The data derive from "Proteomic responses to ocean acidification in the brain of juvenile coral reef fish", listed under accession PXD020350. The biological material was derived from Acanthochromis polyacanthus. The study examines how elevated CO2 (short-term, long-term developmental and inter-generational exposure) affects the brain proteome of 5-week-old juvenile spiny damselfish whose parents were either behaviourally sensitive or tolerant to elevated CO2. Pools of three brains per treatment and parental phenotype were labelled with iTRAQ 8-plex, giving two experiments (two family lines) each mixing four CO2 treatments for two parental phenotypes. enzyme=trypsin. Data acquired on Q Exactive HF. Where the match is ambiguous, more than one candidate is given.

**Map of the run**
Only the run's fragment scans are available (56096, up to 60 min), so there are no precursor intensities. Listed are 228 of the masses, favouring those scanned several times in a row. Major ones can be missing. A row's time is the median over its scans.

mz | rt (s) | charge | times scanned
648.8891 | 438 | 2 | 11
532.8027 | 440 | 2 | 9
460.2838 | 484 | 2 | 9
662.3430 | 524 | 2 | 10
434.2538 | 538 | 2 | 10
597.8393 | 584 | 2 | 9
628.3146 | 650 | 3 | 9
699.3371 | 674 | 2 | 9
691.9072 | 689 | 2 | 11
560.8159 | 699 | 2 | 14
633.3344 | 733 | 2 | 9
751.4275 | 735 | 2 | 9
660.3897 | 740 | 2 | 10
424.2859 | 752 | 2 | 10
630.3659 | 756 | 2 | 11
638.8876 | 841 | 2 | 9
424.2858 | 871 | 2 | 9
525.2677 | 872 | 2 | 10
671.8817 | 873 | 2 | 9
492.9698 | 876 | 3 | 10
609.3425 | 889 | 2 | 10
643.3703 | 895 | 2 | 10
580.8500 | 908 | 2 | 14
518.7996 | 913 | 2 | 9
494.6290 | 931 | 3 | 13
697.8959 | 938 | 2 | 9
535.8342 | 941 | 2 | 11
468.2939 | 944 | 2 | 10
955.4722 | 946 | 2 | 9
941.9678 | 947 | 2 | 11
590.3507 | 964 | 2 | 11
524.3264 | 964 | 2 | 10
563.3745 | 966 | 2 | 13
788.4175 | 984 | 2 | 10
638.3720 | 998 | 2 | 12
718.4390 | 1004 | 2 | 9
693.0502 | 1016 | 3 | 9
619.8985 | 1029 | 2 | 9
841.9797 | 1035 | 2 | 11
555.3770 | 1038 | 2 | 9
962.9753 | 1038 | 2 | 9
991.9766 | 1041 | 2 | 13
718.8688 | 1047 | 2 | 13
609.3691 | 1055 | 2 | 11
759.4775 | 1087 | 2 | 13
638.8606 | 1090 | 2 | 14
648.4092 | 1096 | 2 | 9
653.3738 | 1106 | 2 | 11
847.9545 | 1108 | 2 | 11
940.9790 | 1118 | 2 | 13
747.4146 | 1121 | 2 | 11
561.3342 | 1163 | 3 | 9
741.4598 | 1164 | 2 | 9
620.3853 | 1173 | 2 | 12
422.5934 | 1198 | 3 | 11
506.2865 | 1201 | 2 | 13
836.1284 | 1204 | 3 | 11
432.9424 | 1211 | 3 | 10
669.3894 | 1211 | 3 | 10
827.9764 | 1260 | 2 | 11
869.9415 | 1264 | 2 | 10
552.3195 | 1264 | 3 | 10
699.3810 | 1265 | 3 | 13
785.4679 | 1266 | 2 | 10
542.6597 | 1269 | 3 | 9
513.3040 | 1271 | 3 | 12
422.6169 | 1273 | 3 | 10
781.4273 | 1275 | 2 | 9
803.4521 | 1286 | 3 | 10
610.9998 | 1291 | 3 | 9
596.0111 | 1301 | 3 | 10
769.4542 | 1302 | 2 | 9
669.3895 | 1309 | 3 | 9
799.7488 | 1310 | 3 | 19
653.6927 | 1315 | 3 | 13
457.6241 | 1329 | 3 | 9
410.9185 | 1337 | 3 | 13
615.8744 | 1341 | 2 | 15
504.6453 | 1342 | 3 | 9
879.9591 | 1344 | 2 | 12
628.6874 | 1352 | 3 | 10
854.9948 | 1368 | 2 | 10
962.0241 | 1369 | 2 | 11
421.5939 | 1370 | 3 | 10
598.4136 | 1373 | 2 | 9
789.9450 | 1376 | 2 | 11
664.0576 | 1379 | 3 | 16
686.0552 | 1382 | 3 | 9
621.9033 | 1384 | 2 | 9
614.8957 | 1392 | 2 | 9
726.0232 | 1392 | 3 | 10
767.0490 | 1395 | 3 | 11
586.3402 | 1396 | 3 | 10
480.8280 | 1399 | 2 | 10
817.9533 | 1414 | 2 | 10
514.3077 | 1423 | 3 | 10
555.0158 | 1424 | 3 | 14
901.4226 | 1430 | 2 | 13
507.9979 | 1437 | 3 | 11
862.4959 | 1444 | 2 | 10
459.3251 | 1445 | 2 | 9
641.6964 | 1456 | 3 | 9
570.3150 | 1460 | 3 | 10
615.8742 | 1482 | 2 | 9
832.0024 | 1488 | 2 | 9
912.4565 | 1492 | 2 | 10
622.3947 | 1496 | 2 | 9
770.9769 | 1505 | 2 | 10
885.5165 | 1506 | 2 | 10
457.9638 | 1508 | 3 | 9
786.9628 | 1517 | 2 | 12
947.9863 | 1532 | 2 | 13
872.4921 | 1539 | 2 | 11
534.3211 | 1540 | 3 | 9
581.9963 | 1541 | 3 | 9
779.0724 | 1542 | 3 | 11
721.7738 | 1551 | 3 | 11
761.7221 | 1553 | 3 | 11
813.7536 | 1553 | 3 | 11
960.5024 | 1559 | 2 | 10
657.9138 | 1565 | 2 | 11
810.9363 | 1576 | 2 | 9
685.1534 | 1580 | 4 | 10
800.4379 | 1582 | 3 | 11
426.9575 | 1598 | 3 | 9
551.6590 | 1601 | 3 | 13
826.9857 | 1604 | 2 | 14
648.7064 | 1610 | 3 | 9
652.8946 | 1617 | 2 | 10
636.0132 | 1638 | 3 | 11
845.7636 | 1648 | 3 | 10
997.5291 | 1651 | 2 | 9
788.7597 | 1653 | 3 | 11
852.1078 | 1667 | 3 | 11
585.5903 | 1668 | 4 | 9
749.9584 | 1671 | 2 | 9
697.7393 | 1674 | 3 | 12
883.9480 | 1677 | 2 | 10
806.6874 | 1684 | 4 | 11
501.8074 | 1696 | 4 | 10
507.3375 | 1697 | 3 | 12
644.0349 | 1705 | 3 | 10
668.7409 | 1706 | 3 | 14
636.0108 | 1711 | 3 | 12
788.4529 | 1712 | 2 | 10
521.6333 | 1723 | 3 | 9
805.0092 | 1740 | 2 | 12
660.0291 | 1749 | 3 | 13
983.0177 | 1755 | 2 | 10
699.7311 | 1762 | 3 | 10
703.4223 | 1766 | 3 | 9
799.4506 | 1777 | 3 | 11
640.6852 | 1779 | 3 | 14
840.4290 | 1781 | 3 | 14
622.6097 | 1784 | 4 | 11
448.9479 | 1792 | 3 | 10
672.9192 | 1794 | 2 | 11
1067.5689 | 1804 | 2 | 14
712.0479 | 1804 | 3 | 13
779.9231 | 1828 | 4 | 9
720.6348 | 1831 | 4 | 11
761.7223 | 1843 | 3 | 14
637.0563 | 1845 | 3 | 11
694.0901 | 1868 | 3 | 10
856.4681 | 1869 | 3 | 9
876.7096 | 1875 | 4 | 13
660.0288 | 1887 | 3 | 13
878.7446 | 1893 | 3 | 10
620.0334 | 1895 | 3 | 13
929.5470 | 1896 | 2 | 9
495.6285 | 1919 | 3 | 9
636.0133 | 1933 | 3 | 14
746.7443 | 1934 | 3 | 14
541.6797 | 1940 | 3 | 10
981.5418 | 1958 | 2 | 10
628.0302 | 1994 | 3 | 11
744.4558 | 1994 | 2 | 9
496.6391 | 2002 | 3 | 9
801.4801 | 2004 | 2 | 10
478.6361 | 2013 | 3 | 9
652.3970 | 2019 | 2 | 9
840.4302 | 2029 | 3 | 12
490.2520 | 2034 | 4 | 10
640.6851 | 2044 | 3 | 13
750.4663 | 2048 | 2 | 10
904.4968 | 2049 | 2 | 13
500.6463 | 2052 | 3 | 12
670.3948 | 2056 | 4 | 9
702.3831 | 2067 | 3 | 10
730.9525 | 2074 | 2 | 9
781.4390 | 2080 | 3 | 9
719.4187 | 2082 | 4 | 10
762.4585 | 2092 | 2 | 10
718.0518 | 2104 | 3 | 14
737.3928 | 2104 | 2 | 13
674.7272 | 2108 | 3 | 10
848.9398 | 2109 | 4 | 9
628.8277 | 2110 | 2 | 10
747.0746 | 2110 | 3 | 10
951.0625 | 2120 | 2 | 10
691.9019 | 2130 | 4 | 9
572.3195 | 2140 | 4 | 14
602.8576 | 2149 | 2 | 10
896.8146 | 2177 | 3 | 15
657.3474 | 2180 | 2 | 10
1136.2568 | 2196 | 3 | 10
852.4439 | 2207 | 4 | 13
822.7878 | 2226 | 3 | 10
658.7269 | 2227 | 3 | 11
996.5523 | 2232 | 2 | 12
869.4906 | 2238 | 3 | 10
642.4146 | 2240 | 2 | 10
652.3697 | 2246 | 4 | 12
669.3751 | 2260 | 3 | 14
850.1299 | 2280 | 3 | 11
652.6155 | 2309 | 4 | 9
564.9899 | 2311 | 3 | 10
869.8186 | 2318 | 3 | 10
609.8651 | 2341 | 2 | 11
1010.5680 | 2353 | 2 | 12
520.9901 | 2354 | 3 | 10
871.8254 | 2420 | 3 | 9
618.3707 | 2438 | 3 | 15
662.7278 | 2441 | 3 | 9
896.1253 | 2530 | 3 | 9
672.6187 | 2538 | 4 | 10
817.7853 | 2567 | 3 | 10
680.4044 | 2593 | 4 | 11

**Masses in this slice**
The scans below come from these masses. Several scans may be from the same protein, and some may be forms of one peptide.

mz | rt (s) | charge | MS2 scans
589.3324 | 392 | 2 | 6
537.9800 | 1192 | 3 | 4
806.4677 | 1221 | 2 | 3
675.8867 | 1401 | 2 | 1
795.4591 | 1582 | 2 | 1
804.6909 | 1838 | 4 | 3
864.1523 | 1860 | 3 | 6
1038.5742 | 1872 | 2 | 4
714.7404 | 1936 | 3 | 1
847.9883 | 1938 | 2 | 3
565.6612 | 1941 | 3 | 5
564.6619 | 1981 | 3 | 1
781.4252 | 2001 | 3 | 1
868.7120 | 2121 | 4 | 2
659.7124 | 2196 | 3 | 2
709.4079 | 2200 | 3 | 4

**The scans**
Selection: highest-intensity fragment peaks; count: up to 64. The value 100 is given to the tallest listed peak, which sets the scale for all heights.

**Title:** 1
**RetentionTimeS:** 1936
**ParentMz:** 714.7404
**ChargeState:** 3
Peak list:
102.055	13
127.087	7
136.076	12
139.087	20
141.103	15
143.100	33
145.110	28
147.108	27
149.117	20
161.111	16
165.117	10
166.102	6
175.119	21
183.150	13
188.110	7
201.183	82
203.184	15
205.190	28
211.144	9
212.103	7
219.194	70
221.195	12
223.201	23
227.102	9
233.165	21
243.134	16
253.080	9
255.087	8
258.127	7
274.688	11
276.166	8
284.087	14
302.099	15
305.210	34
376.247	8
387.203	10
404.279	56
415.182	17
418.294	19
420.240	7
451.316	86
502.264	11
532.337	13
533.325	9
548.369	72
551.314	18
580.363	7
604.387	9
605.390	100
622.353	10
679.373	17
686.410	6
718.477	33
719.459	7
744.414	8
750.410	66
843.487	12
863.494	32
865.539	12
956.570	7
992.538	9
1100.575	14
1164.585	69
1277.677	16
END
Sequence: (itraq8)-VM(ox)AGALEGDLFIGPK(itraq8) - 99%
Annotation: 451.316 [y1+], 548.369 [y2+], 274.688 [y2++], 605.390 [y3+], 718.477 [y4+], 865.539 [y5+], 404.279 [b1+], 551.314 [b2+], 622.353 [b3+], 679.373 [b4+], 750.410 [b5+], 863.494 [b6+], 992.538 [b7+], 1164.585 [b9+], 1277.677 [b10+], 686.410 [b5-CH4SO+], 243.134 [LE internal], 284.087 [EGD-H2O internal], 302.099 [EGD internal], 415.182 [LEGD internal], 102.055 [E immonium], 305.210 [intact tag]

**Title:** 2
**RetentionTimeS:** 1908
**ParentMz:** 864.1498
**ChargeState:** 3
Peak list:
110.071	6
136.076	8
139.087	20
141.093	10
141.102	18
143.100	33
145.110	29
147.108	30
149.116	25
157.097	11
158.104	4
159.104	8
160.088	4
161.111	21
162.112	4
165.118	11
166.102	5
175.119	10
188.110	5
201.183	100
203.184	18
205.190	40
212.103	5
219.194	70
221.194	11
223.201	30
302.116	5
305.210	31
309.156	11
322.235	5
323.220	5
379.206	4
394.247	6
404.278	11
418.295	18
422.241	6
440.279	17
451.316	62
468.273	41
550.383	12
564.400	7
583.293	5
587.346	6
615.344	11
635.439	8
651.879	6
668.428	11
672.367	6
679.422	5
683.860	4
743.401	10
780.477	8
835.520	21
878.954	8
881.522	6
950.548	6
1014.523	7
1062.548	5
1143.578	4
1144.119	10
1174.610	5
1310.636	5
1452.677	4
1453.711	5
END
Sequence: no peptide assigned

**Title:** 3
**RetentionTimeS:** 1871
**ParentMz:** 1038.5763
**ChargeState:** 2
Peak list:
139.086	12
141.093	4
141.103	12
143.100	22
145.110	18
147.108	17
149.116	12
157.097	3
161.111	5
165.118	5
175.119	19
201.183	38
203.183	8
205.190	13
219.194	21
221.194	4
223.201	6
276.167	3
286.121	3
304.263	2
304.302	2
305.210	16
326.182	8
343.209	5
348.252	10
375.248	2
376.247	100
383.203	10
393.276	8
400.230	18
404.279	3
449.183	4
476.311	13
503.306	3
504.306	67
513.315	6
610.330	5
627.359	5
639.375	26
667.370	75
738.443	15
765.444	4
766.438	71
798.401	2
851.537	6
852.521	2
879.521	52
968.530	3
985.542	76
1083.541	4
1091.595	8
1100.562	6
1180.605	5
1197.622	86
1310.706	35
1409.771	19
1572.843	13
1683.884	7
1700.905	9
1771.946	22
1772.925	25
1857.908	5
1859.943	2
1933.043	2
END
Sequence: (itraq8)-AQYVLPDGSTLNIGPAR - 99%
Annotation: 175.119 [y1+], 343.209 [y3+], 400.230 [y4+], 513.315 [y5+], 627.359 [y6+], 985.542 [y10+], 1100.562 [y11+], 1197.622 [y12+], 1310.706 [y13+], 1409.771 [y14+], 1572.843 [y15+], 1700.905 [y16+], 376.247 [b1+], 504.306 [b2+], 667.370 [b3+], 766.438 [b4+], 879.521 [b5+], 1091.595 [b7+], 326.182 [y3-NH3+], 383.203 [y4-NH3+], 610.330 [y6-NH3+], 1083.541 [y11-NH3+], 1180.605 [y12-NH3+], 1683.884 [y16-NH3+], 348.252 [a1+], 476.311 [a2+], 639.375 [a3+], 738.443 [a4+], 305.210 [intact tag]

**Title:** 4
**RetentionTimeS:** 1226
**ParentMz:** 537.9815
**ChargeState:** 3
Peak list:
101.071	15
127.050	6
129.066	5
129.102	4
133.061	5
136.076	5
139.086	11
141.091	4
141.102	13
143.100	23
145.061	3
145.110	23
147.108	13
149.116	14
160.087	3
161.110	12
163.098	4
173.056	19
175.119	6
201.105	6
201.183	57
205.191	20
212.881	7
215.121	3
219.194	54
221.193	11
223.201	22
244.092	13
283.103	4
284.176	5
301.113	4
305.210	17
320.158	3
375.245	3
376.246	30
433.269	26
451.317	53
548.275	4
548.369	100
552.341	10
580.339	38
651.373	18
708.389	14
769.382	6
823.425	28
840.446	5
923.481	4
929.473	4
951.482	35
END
Sequence: (itraq8)-AGFAGDQIPK(itraq8) - 99%
Annotation: 451.317 [y1+], 548.369 [y2+], 376.246 [b1+], 433.269 [b2+], 580.339 [b3+], 651.373 [b4+], 708.389 [b5+], 823.425 [b6+], 951.482 [b7+], 552.341 [a3+], 923.481 [a7+], 129.066 [AG internal], 145.061 [GD-CO internal], 173.056 [GD internal], 244.092 [DQ internal], 301.113 [GDQ internal], 101.071 [Q immonium], 305.210 [intact tag]

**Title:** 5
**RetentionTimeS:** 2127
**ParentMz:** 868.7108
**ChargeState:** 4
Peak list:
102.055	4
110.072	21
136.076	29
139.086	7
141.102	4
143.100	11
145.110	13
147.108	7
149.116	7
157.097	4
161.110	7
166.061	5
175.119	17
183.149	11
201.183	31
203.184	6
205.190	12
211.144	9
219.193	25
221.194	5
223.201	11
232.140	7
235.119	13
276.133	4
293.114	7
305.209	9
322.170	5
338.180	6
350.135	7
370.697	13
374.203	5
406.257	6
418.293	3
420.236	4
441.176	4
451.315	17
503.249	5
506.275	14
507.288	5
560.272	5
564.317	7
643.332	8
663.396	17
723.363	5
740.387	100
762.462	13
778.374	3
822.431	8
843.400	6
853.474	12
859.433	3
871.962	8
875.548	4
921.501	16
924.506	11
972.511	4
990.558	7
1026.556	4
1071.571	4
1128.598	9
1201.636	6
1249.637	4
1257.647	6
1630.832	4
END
Sequence: (itraq8)-TTGVVLDSGDGVTHVVPIYEGFAIPHSIMR - 99%
Annotation: 175.119 [y1+], 506.275 [y4+], 643.332 [y5+], 322.170 [y5++], 740.387 [y6+], 370.697 [y6++], 853.474 [y7+], 924.506 [y8+], 1071.571 [y9+], 1128.598 [y10+], 1257.647 [y11+], 1630.832 [y14+], 406.257 [b1+], 663.396 [b4+], 762.462 [b5+], 875.548 [b6+], 990.558 [b7+], 1249.637 [b10+], 822.431 [b14++], 871.962 [b15++], 921.501 [b16++], 1026.556 [b18++], 723.363 [y6-NH3+], 157.097 [GV internal], 183.149 [PI-CO internal], 211.144 [PI internal], 235.119 [PH internal], 276.133 [GFA internal], 293.114 [YE internal], 338.180 [VTH internal], 350.135 [YEG internal], 503.249 [PIYE internal], 560.272 [PIYEG internal], 102.055 [E immonium], 110.072 [H immonium], 136.076 [Y immonium]

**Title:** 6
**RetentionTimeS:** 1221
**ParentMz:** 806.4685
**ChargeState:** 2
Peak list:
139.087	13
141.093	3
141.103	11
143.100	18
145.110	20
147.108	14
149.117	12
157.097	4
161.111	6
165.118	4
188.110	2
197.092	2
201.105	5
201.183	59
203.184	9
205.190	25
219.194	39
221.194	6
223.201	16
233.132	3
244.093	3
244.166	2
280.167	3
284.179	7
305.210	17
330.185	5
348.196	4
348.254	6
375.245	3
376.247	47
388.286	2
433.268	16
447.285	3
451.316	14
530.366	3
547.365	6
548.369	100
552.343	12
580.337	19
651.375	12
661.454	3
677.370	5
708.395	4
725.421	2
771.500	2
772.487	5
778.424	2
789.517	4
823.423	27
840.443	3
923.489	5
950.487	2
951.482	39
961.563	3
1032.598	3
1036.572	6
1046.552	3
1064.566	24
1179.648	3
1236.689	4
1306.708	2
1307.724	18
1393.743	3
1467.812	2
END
Same neutral mass as scan 4, in a different charge state and at about the same time. The peaks in common include scan 4's b2+, b3+, b4+, b5+, b6+, b7+, y1+ and y2+.
Sequence: (itraq8)-AGFAGDQIPK(itraq8) - 99%
Annotation: 451.316 [y1+], 548.369 [y2+], 661.454 [y3+], 789.517 [y4+], 961.563 [y6+], 1032.598 [y7+], 1236.689 [y9+], 376.247 [b1+], 433.268 [b2+], 580.337 [b3+], 651.375 [b4+], 708.395 [b5+], 823.423 [b6+], 951.482 [b7+], 1064.566 [b8+], 771.500 [y4-H2O+], 772.487 [y4-NH3+], 1046.552 [b8-H2O+], 348.254 [a1+], 552.343 [a3+], 923.489 [a7+], 1036.572 [a8+], 244.093 [DQ internal], 305.210 [intact tag]

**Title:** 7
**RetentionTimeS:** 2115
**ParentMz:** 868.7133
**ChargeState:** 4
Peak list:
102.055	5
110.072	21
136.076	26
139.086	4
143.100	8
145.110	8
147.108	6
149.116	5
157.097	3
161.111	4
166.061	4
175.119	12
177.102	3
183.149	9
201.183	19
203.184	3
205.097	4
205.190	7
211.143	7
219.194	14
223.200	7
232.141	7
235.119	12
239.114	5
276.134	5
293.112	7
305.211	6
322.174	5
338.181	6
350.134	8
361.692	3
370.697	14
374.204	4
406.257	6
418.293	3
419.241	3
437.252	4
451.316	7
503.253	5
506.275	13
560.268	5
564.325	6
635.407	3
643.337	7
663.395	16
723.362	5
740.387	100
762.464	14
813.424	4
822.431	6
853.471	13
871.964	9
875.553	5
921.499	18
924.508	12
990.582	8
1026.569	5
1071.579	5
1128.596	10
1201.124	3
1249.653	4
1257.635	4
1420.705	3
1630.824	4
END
The same precursor as scan 5 and at about the same time. Recurring here: that scan's y6+, y6++, y7+, y8+, y9+, y10+, y11+ and y14+.
Sequence: (itraq8)-TTGVVLDSGDGVTHVVPIYEGFAIPHSIMR - 99%
Annotation: 175.119 [y1+], 419.241 [y3+], 506.275 [y4+], 643.337 [y5+], 322.174 [y5++], 740.387 [y6+], 370.697 [y6++], 853.471 [y7+], 924.508 [y8+], 1071.579 [y9+], 1128.596 [y10+], 1257.635 [y11+], 1420.705 [y12+], 1630.824 [y14+], 406.257 [b1+], 564.325 [b3+], 663.395 [b4+], 762.464 [b5+], 875.553 [b6+], 990.582 [b7+], 1249.653 [b10+], 822.431 [b14++], 871.964 [b15++], 921.499 [b16++], 1026.569 [b18++], 1201.124 [b21++], 723.362 [y6-NH3+], 361.692 [y6-H2O++], 813.424 [b14-H2O++], 635.407 [a4+], 157.097 [GV internal], 177.102 [GF-CO internal], 183.149 [PI-CO internal], 205.097 [GF internal], 211.143 [PI internal], 235.119 [PH internal], 239.114 [TH internal], 276.134 [GFA internal], 293.112 [YE internal], 338.181 [VTH internal], 350.134 [YEG internal], 374.204 [PIY internal], 437.252 [VTHV internal], 503.253 [PIYE internal], 560.268 [PIYEG internal], 102.055 [E immonium], 110.072 [H immonium], 136.076 [Y immonium], 305.211 [intact tag]

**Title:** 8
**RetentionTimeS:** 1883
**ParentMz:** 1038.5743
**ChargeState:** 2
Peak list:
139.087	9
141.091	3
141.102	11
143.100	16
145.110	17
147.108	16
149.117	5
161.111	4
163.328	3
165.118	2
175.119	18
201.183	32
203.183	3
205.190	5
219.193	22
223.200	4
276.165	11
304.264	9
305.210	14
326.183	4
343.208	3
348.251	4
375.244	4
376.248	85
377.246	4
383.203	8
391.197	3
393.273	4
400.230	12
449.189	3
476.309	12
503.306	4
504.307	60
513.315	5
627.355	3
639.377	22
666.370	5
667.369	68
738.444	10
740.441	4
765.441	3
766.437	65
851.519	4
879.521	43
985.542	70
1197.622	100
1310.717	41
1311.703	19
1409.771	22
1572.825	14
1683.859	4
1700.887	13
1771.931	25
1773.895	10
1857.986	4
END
The same precursor as scan 3 and at about the same time. The peaks in common include scan 3's y4+, y5+, y6+, y10+, y12+, y14+, y15+ and y16+.
Sequence: (itraq8)-AQYVLPDGSTLNIGPAR - 99%
Annotation: 175.119 [y1+], 343.208 [y3+], 400.230 [y4+], 513.315 [y5+], 627.355 [y6+], 740.441 [y7+], 985.542 [y10+], 1197.622 [y12+], 1409.771 [y14+], 1572.825 [y15+], 1700.887 [y16+], 376.248 [b1+], 504.307 [b2+], 667.369 [b3+], 766.437 [b4+], 879.521 [b5+], 326.183 [y3-NH3+], 383.203 [y4-NH3+], 1683.859 [y16-NH3+], 348.251 [a1+], 476.309 [a2+], 639.377 [a3+], 738.444 [a4+], 391.197 [QYV internal], 305.210 [intact tag]

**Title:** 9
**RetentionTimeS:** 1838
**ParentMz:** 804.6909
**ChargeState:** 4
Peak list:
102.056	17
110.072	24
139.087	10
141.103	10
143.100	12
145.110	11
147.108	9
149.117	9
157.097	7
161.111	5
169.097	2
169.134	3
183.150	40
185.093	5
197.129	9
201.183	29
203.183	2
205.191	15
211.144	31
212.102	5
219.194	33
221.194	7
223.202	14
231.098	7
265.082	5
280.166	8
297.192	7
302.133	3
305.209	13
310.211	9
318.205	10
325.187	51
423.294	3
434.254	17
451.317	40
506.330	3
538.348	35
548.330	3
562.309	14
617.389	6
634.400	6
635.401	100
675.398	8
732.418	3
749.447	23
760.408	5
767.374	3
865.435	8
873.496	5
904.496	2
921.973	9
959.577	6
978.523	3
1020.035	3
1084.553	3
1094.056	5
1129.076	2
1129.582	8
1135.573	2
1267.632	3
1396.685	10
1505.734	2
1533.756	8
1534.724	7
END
Sequence: (itraq8)-EQLQTFSEEHPVLLTEAPLNPSK(itraq8) - 99%
Annotation: 451.317 [y1+], 538.348 [y2+], 635.401 [y3+], 318.205 [y3++], 749.447 [y4+], 959.577 [y6+], 434.254 [b1+], 562.309 [b2+], 675.398 [b3+], 904.496 [b5+], 1267.632 [b8+], 1396.685 [b9+], 1533.756 [b10+], 767.374 [b10++], 865.435 [b12++], 921.973 [b13++], 978.523 [b14++], 1129.076 [b17++], 617.389 [y3-H2O+], 732.418 [y4-NH3+], 1020.035 [b15-H2O++], 1084.553 [b16-H2O++], 141.103 [AP-CO internal], 157.097 [PS-CO internal], 169.097 [AP internal], 169.134 [PV-CO internal], 183.150 [PL-CO internal], 185.093 [PS internal], 197.129 [PV internal], 211.144 [PL internal], 212.102 [NP internal], 231.098 [TE internal], 302.133 [TEA internal], 310.211 [PVL internal], 325.187 [PLN internal], 423.294 [PVLL internal], 102.056 [E immonium], 110.072 [H immonium], 305.209 [intact tag]

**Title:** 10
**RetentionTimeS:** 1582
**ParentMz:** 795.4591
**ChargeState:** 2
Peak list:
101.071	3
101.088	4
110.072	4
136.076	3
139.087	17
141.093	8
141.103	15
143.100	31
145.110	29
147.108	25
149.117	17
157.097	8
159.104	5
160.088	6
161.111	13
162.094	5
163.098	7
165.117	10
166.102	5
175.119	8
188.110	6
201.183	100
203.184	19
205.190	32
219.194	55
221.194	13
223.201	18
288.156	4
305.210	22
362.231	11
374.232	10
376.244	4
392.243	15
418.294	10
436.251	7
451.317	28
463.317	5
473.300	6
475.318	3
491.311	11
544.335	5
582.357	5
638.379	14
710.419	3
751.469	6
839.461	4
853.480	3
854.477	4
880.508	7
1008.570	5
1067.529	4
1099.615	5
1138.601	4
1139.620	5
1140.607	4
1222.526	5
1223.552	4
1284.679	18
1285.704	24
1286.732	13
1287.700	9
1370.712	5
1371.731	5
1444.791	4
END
Sequence: (itraq8)-SVFLEQMK(itraq8) - 99%
Annotation: 451.317 [y1+], 582.357 [y2+], 710.419 [y3+], 839.461 [y4+], 1099.615 [y6+], 392.243 [b1+], 491.311 [b2+], 638.379 [b3+], 751.469 [b4+], 880.508 [b5+], 1008.570 [b6+], 1139.620 [b7+], 473.300 [b2-H2O+], 463.317 [a2+], 101.071 [Q immonium], 305.210 [intact tag]

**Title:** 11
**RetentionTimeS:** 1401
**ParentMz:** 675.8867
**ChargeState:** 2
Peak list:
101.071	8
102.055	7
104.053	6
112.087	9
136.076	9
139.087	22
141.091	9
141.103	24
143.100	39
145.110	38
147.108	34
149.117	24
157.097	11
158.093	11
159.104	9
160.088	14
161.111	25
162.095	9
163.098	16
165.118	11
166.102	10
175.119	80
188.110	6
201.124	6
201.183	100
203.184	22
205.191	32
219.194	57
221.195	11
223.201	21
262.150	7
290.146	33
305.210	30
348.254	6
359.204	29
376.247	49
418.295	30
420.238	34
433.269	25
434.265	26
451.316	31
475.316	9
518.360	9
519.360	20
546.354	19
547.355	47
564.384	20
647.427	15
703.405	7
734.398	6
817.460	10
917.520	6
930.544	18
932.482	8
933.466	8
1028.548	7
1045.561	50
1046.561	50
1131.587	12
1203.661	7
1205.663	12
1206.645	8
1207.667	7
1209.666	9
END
Sequence: (itraq8)-DINSVAASLR via the M+1 peak - 99%
Annotation: 175.119 [y1+], 703.405 [y7+], 817.460 [y8+], 930.544 [y9+], 420.238 [b1+], 734.398 [b4+], 158.093 [y1-NH3+], 1045.561 [b8-NH3+], 112.087 [R-NH3 immonium], 305.210 [intact tag], 1046.561 [b8-NH3+ isotope]

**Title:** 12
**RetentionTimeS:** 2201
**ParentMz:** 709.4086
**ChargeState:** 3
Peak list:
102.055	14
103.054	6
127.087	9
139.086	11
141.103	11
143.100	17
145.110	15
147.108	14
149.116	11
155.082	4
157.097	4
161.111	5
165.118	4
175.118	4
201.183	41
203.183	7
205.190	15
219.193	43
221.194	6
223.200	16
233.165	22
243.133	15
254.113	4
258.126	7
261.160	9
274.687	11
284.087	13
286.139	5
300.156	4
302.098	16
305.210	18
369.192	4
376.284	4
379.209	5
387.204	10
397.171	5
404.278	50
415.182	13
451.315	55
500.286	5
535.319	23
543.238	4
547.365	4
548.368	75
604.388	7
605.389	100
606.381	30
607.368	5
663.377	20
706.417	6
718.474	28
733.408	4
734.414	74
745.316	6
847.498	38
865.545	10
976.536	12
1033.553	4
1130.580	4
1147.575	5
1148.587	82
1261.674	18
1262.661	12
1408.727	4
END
Against scan 1, this peptide measures about 16.00 Da lighter. The peaks in common include scan 1's b1+, y1+, y2+, y2++, y3+, y4+ and y5+. Shifted by that mass: scan 1's b2+ to 535.319, b4+ to 663.377, b5+ to 734.414, b6+ to 847.498, b7+ to 976.536.
Sequence: (itraq8)-VMAGALEGDLFIGPK(itraq8) - 99%
Annotation: 451.315 [y1+], 548.368 [y2+], 274.687 [y2++], 605.389 [y3+], 718.474 [y4+], 865.545 [y5+], 404.278 [b1+], 535.319 [b2+], 663.377 [b4+], 734.414 [b5+], 847.498 [b6+], 976.536 [b7+], 1033.553 [b8+], 1148.587 [b9+], 1261.674 [b10+], 1408.727 [b11+], 1130.580 [b9-H2O+], 376.284 [a1+], 706.417 [a5+], 127.087 [GP-CO internal], 155.082 [GP internal], 233.165 [LF-CO internal], 243.133 [LE internal], 261.160 [LF internal], 284.087 [EGD-H2O internal], 286.139 [GDL internal], 300.156 [LEG internal], 302.098 [EGD internal], 415.182 [LEGD internal], 102.055 [E immonium], 305.210 [intact tag]

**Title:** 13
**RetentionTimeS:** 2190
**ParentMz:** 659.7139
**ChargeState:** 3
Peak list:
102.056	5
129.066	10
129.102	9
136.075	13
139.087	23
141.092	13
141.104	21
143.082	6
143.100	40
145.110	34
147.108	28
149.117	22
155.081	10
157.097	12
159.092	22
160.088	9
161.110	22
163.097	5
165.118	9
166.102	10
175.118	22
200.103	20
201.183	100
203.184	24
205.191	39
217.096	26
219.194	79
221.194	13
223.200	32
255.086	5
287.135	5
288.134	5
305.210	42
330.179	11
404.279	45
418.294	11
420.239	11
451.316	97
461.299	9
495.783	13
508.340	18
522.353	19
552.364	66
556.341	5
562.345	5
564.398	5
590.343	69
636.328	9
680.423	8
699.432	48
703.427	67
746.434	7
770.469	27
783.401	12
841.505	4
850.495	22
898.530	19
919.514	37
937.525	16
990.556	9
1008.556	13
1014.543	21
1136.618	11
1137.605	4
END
Sequence: (itraq8)-VGEIFSAAGAAFTK(itraq8) - 99%
Annotation: 451.316 [y1+], 552.364 [y2+], 699.432 [y3+], 770.469 [y4+], 841.505 [y5+], 898.530 [y6+], 404.279 [b1+], 461.299 [b2+], 590.343 [b3+], 703.427 [b4+], 850.495 [b5+], 937.525 [b6+], 1008.556 [b7+], 1136.618 [b9+], 919.514 [b6-H2O+], 990.556 [b7-H2O+], 562.345 [a3+], 200.103 [AAG internal], 287.135 [SAAG internal], 102.056 [E immonium], 305.210 [intact tag]

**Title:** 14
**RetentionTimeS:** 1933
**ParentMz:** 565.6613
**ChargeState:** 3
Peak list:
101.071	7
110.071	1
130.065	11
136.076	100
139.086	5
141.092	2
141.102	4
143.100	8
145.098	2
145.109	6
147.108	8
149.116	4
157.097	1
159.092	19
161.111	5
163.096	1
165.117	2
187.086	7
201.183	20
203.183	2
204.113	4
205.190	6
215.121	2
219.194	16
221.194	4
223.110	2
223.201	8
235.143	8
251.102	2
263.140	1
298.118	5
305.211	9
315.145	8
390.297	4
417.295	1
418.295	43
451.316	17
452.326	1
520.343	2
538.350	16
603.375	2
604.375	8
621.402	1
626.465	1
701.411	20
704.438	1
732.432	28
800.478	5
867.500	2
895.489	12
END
Sequence: (itraq8)-IWQYVYSK(itraq8) - 99%
Annotation: 451.316 [y1+], 538.350 [y2+], 701.411 [y3+], 800.478 [y4+], 418.295 [b1+], 604.375 [b2+], 732.432 [b3+], 895.489 [b4+], 390.297 [a1+], 704.438 [a3+], 867.500 [a4+], 235.143 [YV-CO internal], 251.102 [YS internal], 263.140 [YV internal], 315.145 [WQ internal], 101.071 [Q immonium], 136.076 [Y immonium], 159.092 [W immonium], 305.211 [intact tag]

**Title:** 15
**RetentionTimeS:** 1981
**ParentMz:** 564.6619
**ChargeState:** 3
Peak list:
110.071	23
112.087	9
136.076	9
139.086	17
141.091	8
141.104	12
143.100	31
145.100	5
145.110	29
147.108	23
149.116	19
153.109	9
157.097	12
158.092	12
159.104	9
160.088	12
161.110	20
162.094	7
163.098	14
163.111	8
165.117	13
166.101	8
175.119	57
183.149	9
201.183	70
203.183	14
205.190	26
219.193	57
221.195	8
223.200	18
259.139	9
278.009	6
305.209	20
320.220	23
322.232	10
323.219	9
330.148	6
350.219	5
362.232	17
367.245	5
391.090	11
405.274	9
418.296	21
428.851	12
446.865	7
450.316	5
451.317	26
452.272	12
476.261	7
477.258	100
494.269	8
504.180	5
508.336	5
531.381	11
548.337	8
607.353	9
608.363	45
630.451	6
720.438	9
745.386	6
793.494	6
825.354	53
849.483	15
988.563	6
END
Sequence: (itraq8)-GDPLREIIAFTR - 99%
Annotation: 175.119 [y1+], 494.269 [y4+], 607.353 [y5+], 720.438 [y6+], 849.483 [y7+], 608.363 [y10++], 362.232 [b1+], 477.258 [b2+], 158.092 [y1-NH3+], 259.139 [y2-NH3+], 476.261 [y4-H2O+], 988.563 [y8-NH3+], 367.245 [PLR internal], 112.087 [R-NH3 immonium], 305.209 [intact tag]

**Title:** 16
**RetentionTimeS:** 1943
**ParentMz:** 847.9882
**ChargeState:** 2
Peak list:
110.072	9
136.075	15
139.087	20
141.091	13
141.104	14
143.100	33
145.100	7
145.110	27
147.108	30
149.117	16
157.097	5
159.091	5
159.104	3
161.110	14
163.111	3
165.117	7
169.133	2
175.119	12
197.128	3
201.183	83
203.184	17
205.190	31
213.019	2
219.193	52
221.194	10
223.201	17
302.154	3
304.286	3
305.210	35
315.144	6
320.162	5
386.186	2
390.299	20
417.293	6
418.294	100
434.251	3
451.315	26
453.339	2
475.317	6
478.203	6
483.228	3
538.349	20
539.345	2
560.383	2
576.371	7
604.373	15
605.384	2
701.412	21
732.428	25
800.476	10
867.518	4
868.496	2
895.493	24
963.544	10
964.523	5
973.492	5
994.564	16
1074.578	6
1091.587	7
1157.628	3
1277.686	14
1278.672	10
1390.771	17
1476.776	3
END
The same neutral mass as scan 14, at another charge and at about the same time. Shared peaks include scan 14's b1+, b2+, b3+, b4+, y1+, y2+, y3+ and y4+.
Sequence: (itraq8)-IWQYVYSK(itraq8) - 99%
Annotation: 451.315 [y1+], 538.349 [y2+], 701.412 [y3+], 800.476 [y4+], 963.544 [y5+], 1091.587 [y6+], 1277.686 [y7+], 418.294 [b1+], 604.373 [b2+], 732.428 [b3+], 895.493 [b4+], 994.564 [b5+], 1157.628 [b6+], 1074.578 [y6-NH3+], 390.299 [a1+], 576.371 [a2+], 478.203 [WQY internal], 136.075 [Y immonium], 159.091 [W immonium], 305.210 [intact tag]

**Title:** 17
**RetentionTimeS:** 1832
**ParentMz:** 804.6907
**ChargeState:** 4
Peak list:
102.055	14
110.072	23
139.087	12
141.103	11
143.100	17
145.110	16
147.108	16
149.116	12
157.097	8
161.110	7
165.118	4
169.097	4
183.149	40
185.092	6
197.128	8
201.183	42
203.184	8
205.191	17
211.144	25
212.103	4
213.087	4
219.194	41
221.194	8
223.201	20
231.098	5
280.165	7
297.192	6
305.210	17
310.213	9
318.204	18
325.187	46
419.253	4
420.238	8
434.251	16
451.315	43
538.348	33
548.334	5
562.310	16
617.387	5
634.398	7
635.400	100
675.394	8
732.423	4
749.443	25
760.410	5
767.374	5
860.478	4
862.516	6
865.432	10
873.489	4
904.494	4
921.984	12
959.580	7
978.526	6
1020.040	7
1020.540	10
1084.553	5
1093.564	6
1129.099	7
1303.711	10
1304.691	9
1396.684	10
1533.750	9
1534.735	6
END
Same precursor as scan 9 and at about the same time. Recurring here: that scan's b13++, b14++, y1+, y2+, y3+, y3++, y4+ and y6+.
Sequence: (itraq8)-EQLQTFSEEHPVLLTEAPLNPSK(itraq8) - 99%
Annotation: 451.315 [y1+], 538.348 [y2+], 635.400 [y3+], 318.204 [y3++], 749.443 [y4+], 959.580 [y6+], 434.251 [b1+], 562.310 [b2+], 675.394 [b3+], 904.494 [b5+], 1396.684 [b9+], 1533.750 [b10+], 767.374 [b10++], 865.432 [b12++], 921.984 [b13++], 978.526 [b14++], 1093.564 [b16++], 617.387 [y3-H2O+], 732.423 [y4-NH3+], 1020.040 [b15-H2O++], 1084.553 [b16-H2O++], 141.103 [AP-CO internal], 157.097 [PS-CO internal], 169.097 [AP internal], 183.149 [PL-CO internal], 185.092 [PS internal], 197.128 [PV internal], 211.144 [PL internal], 212.103 [NP internal], 213.087 [TE-H2O internal], 231.098 [TE internal], 310.213 [PVL internal], 325.187 [PLN internal], 102.055 [E immonium], 110.072 [H immonium], 305.210 [intact tag], 1020.540 [b15-H2O++ isotope]

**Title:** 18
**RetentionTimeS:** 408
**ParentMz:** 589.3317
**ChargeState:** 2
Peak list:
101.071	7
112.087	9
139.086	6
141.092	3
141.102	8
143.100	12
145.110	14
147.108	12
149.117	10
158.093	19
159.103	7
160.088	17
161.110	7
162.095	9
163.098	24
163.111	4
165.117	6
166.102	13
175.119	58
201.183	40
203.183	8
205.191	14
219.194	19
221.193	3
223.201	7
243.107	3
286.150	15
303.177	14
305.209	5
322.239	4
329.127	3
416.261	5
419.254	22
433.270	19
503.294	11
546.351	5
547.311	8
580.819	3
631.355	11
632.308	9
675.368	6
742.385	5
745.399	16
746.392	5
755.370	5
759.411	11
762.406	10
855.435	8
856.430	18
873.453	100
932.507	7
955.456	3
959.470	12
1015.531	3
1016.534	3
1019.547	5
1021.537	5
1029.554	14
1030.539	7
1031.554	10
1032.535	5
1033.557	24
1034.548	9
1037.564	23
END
Sequence: (itraq8)-NQQSIGAR - 99%
Annotation: 175.119 [y1+], 303.177 [y3+], 416.261 [y4+], 503.294 [y5+], 631.355 [y6+], 759.411 [y7+], 419.254 [b1+], 547.311 [b2+], 675.368 [b3+], 762.406 [b4+], 932.507 [b6+], 158.093 [y1-NH3+], 286.150 [y3-NH3+], 742.385 [y7-NH3+], 580.819 [p-NH3++], 101.071 [Q immonium], 112.087 [R-NH3 immonium]

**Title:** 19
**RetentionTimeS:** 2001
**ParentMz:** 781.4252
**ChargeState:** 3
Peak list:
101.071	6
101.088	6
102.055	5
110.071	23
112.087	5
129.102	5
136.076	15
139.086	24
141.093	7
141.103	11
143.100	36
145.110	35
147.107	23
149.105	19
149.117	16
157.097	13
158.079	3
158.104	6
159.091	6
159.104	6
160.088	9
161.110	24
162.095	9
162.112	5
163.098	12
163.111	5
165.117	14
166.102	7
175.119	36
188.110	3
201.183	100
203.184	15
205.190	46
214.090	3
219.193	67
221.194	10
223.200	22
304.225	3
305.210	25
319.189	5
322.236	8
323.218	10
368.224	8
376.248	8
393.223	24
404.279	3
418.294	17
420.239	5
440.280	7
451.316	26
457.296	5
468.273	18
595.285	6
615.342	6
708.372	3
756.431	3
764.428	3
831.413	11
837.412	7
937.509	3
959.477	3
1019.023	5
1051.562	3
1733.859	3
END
Sequence: (itraq8)-YFTDAGLK(itraq8)ELSDFAR via the M+1 peak - 99%
Annotation: 175.119 [y1+], 393.223 [y3+], 595.285 [y5+], 708.372 [y6+], 837.412 [y7+], 937.509 [y14++], 468.273 [b1+], 615.342 [b2+], 831.413 [b4+], 959.477 [b6+], 440.280 [a1+], 102.055 [E immonium], 112.087 [R-NH3 immonium], 136.076 [Y immonium], 305.210 [intact tag]

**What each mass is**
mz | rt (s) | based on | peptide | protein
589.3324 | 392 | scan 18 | (itraq8)-NQQSIGAR | Basic leucine zipper and W2 domains 1a (A0A3Q1FL45)
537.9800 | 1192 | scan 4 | (itraq8)-AGFAGDQIPK(itraq8) | Actin related protein 1B (A0A3Q1GAZ5)
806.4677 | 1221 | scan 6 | (itraq8)-AGFAGDQIPK(itraq8) | Actin related protein 1B (A0A3Q1GAZ5)
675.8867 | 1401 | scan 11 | (itraq8)-DINSVAASLR via the M+1 peak | Basic leucine zipper and W2 domains 1a (A0A3Q1FL45)
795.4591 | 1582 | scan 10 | (itraq8)-SVFLEQMK(itraq8) | Basic leucine zipper and W2 domains 1a (A0A3Q1FL45)
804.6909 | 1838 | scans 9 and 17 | (itraq8)-EQLQTFSEEHPVLLTEAPLNPSK(itraq8) | Actin related protein 1B (A0A3Q1GAZ5)
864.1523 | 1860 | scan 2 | not assigned | -
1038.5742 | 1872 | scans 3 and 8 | (itraq8)-AQYVLPDGSTLNIGPAR | Actin related protein 1B (A0A3Q1GAZ5)
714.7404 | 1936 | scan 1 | (itraq8)-VM(ox)AGALEGDLFIGPK(itraq8) | Actin related protein 1B (A0A3Q1GAZ5)
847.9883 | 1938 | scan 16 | (itraq8)-IWQYVYSK(itraq8) | Actin related protein 1B (A0A3Q1GAZ5)
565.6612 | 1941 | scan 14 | (itraq8)-IWQYVYSK(itraq8) | Actin related protein 1B (A0A3Q1GAZ5)
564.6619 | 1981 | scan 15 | (itraq8)-GDPLREIIAFTR | Basic leucine zipper and W2 domains 1a (A0A3Q1FL45)
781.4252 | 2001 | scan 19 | (itraq8)-YFTDAGLK(itraq8)ELSDFAR via the M+1 peak | Basic leucine zipper and W2 domains 1a (A0A3Q1FL45)
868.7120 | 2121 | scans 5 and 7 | (itraq8)-TTGVVLDSGDGVTHVVPIYEGFAIPHSIMR | Actin related protein 1B (A0A3Q1GAZ5)
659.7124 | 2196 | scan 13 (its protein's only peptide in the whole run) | (itraq8)-VGEIFSAAGAAFTK(itraq8) | C17orf49 (rests on one peptide)
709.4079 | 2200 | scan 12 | (itraq8)-VMAGALEGDLFIGPK(itraq8) | Actin related protein 1B (A0A3Q1GAZ5)

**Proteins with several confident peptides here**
- Scans 1, 3, 4, 5, 6, 7, 8, 9, 12, 14, 16 and 17: 6 peptides of Actin related protein 1B (A0A3Q1GAZ5). These scans cover residues 23-32, 47-61, 89-119, 153-182 and 239-255 of its 376 residues.
- Scans 10, 11, 15, 18 and 19: 5 peptides of Basic leucine zipper and W2 domains 1a (A0A3Q1FL45). These scans cover residues 198-207, 232-254, 268-279 and 391-398 of its 419 residues.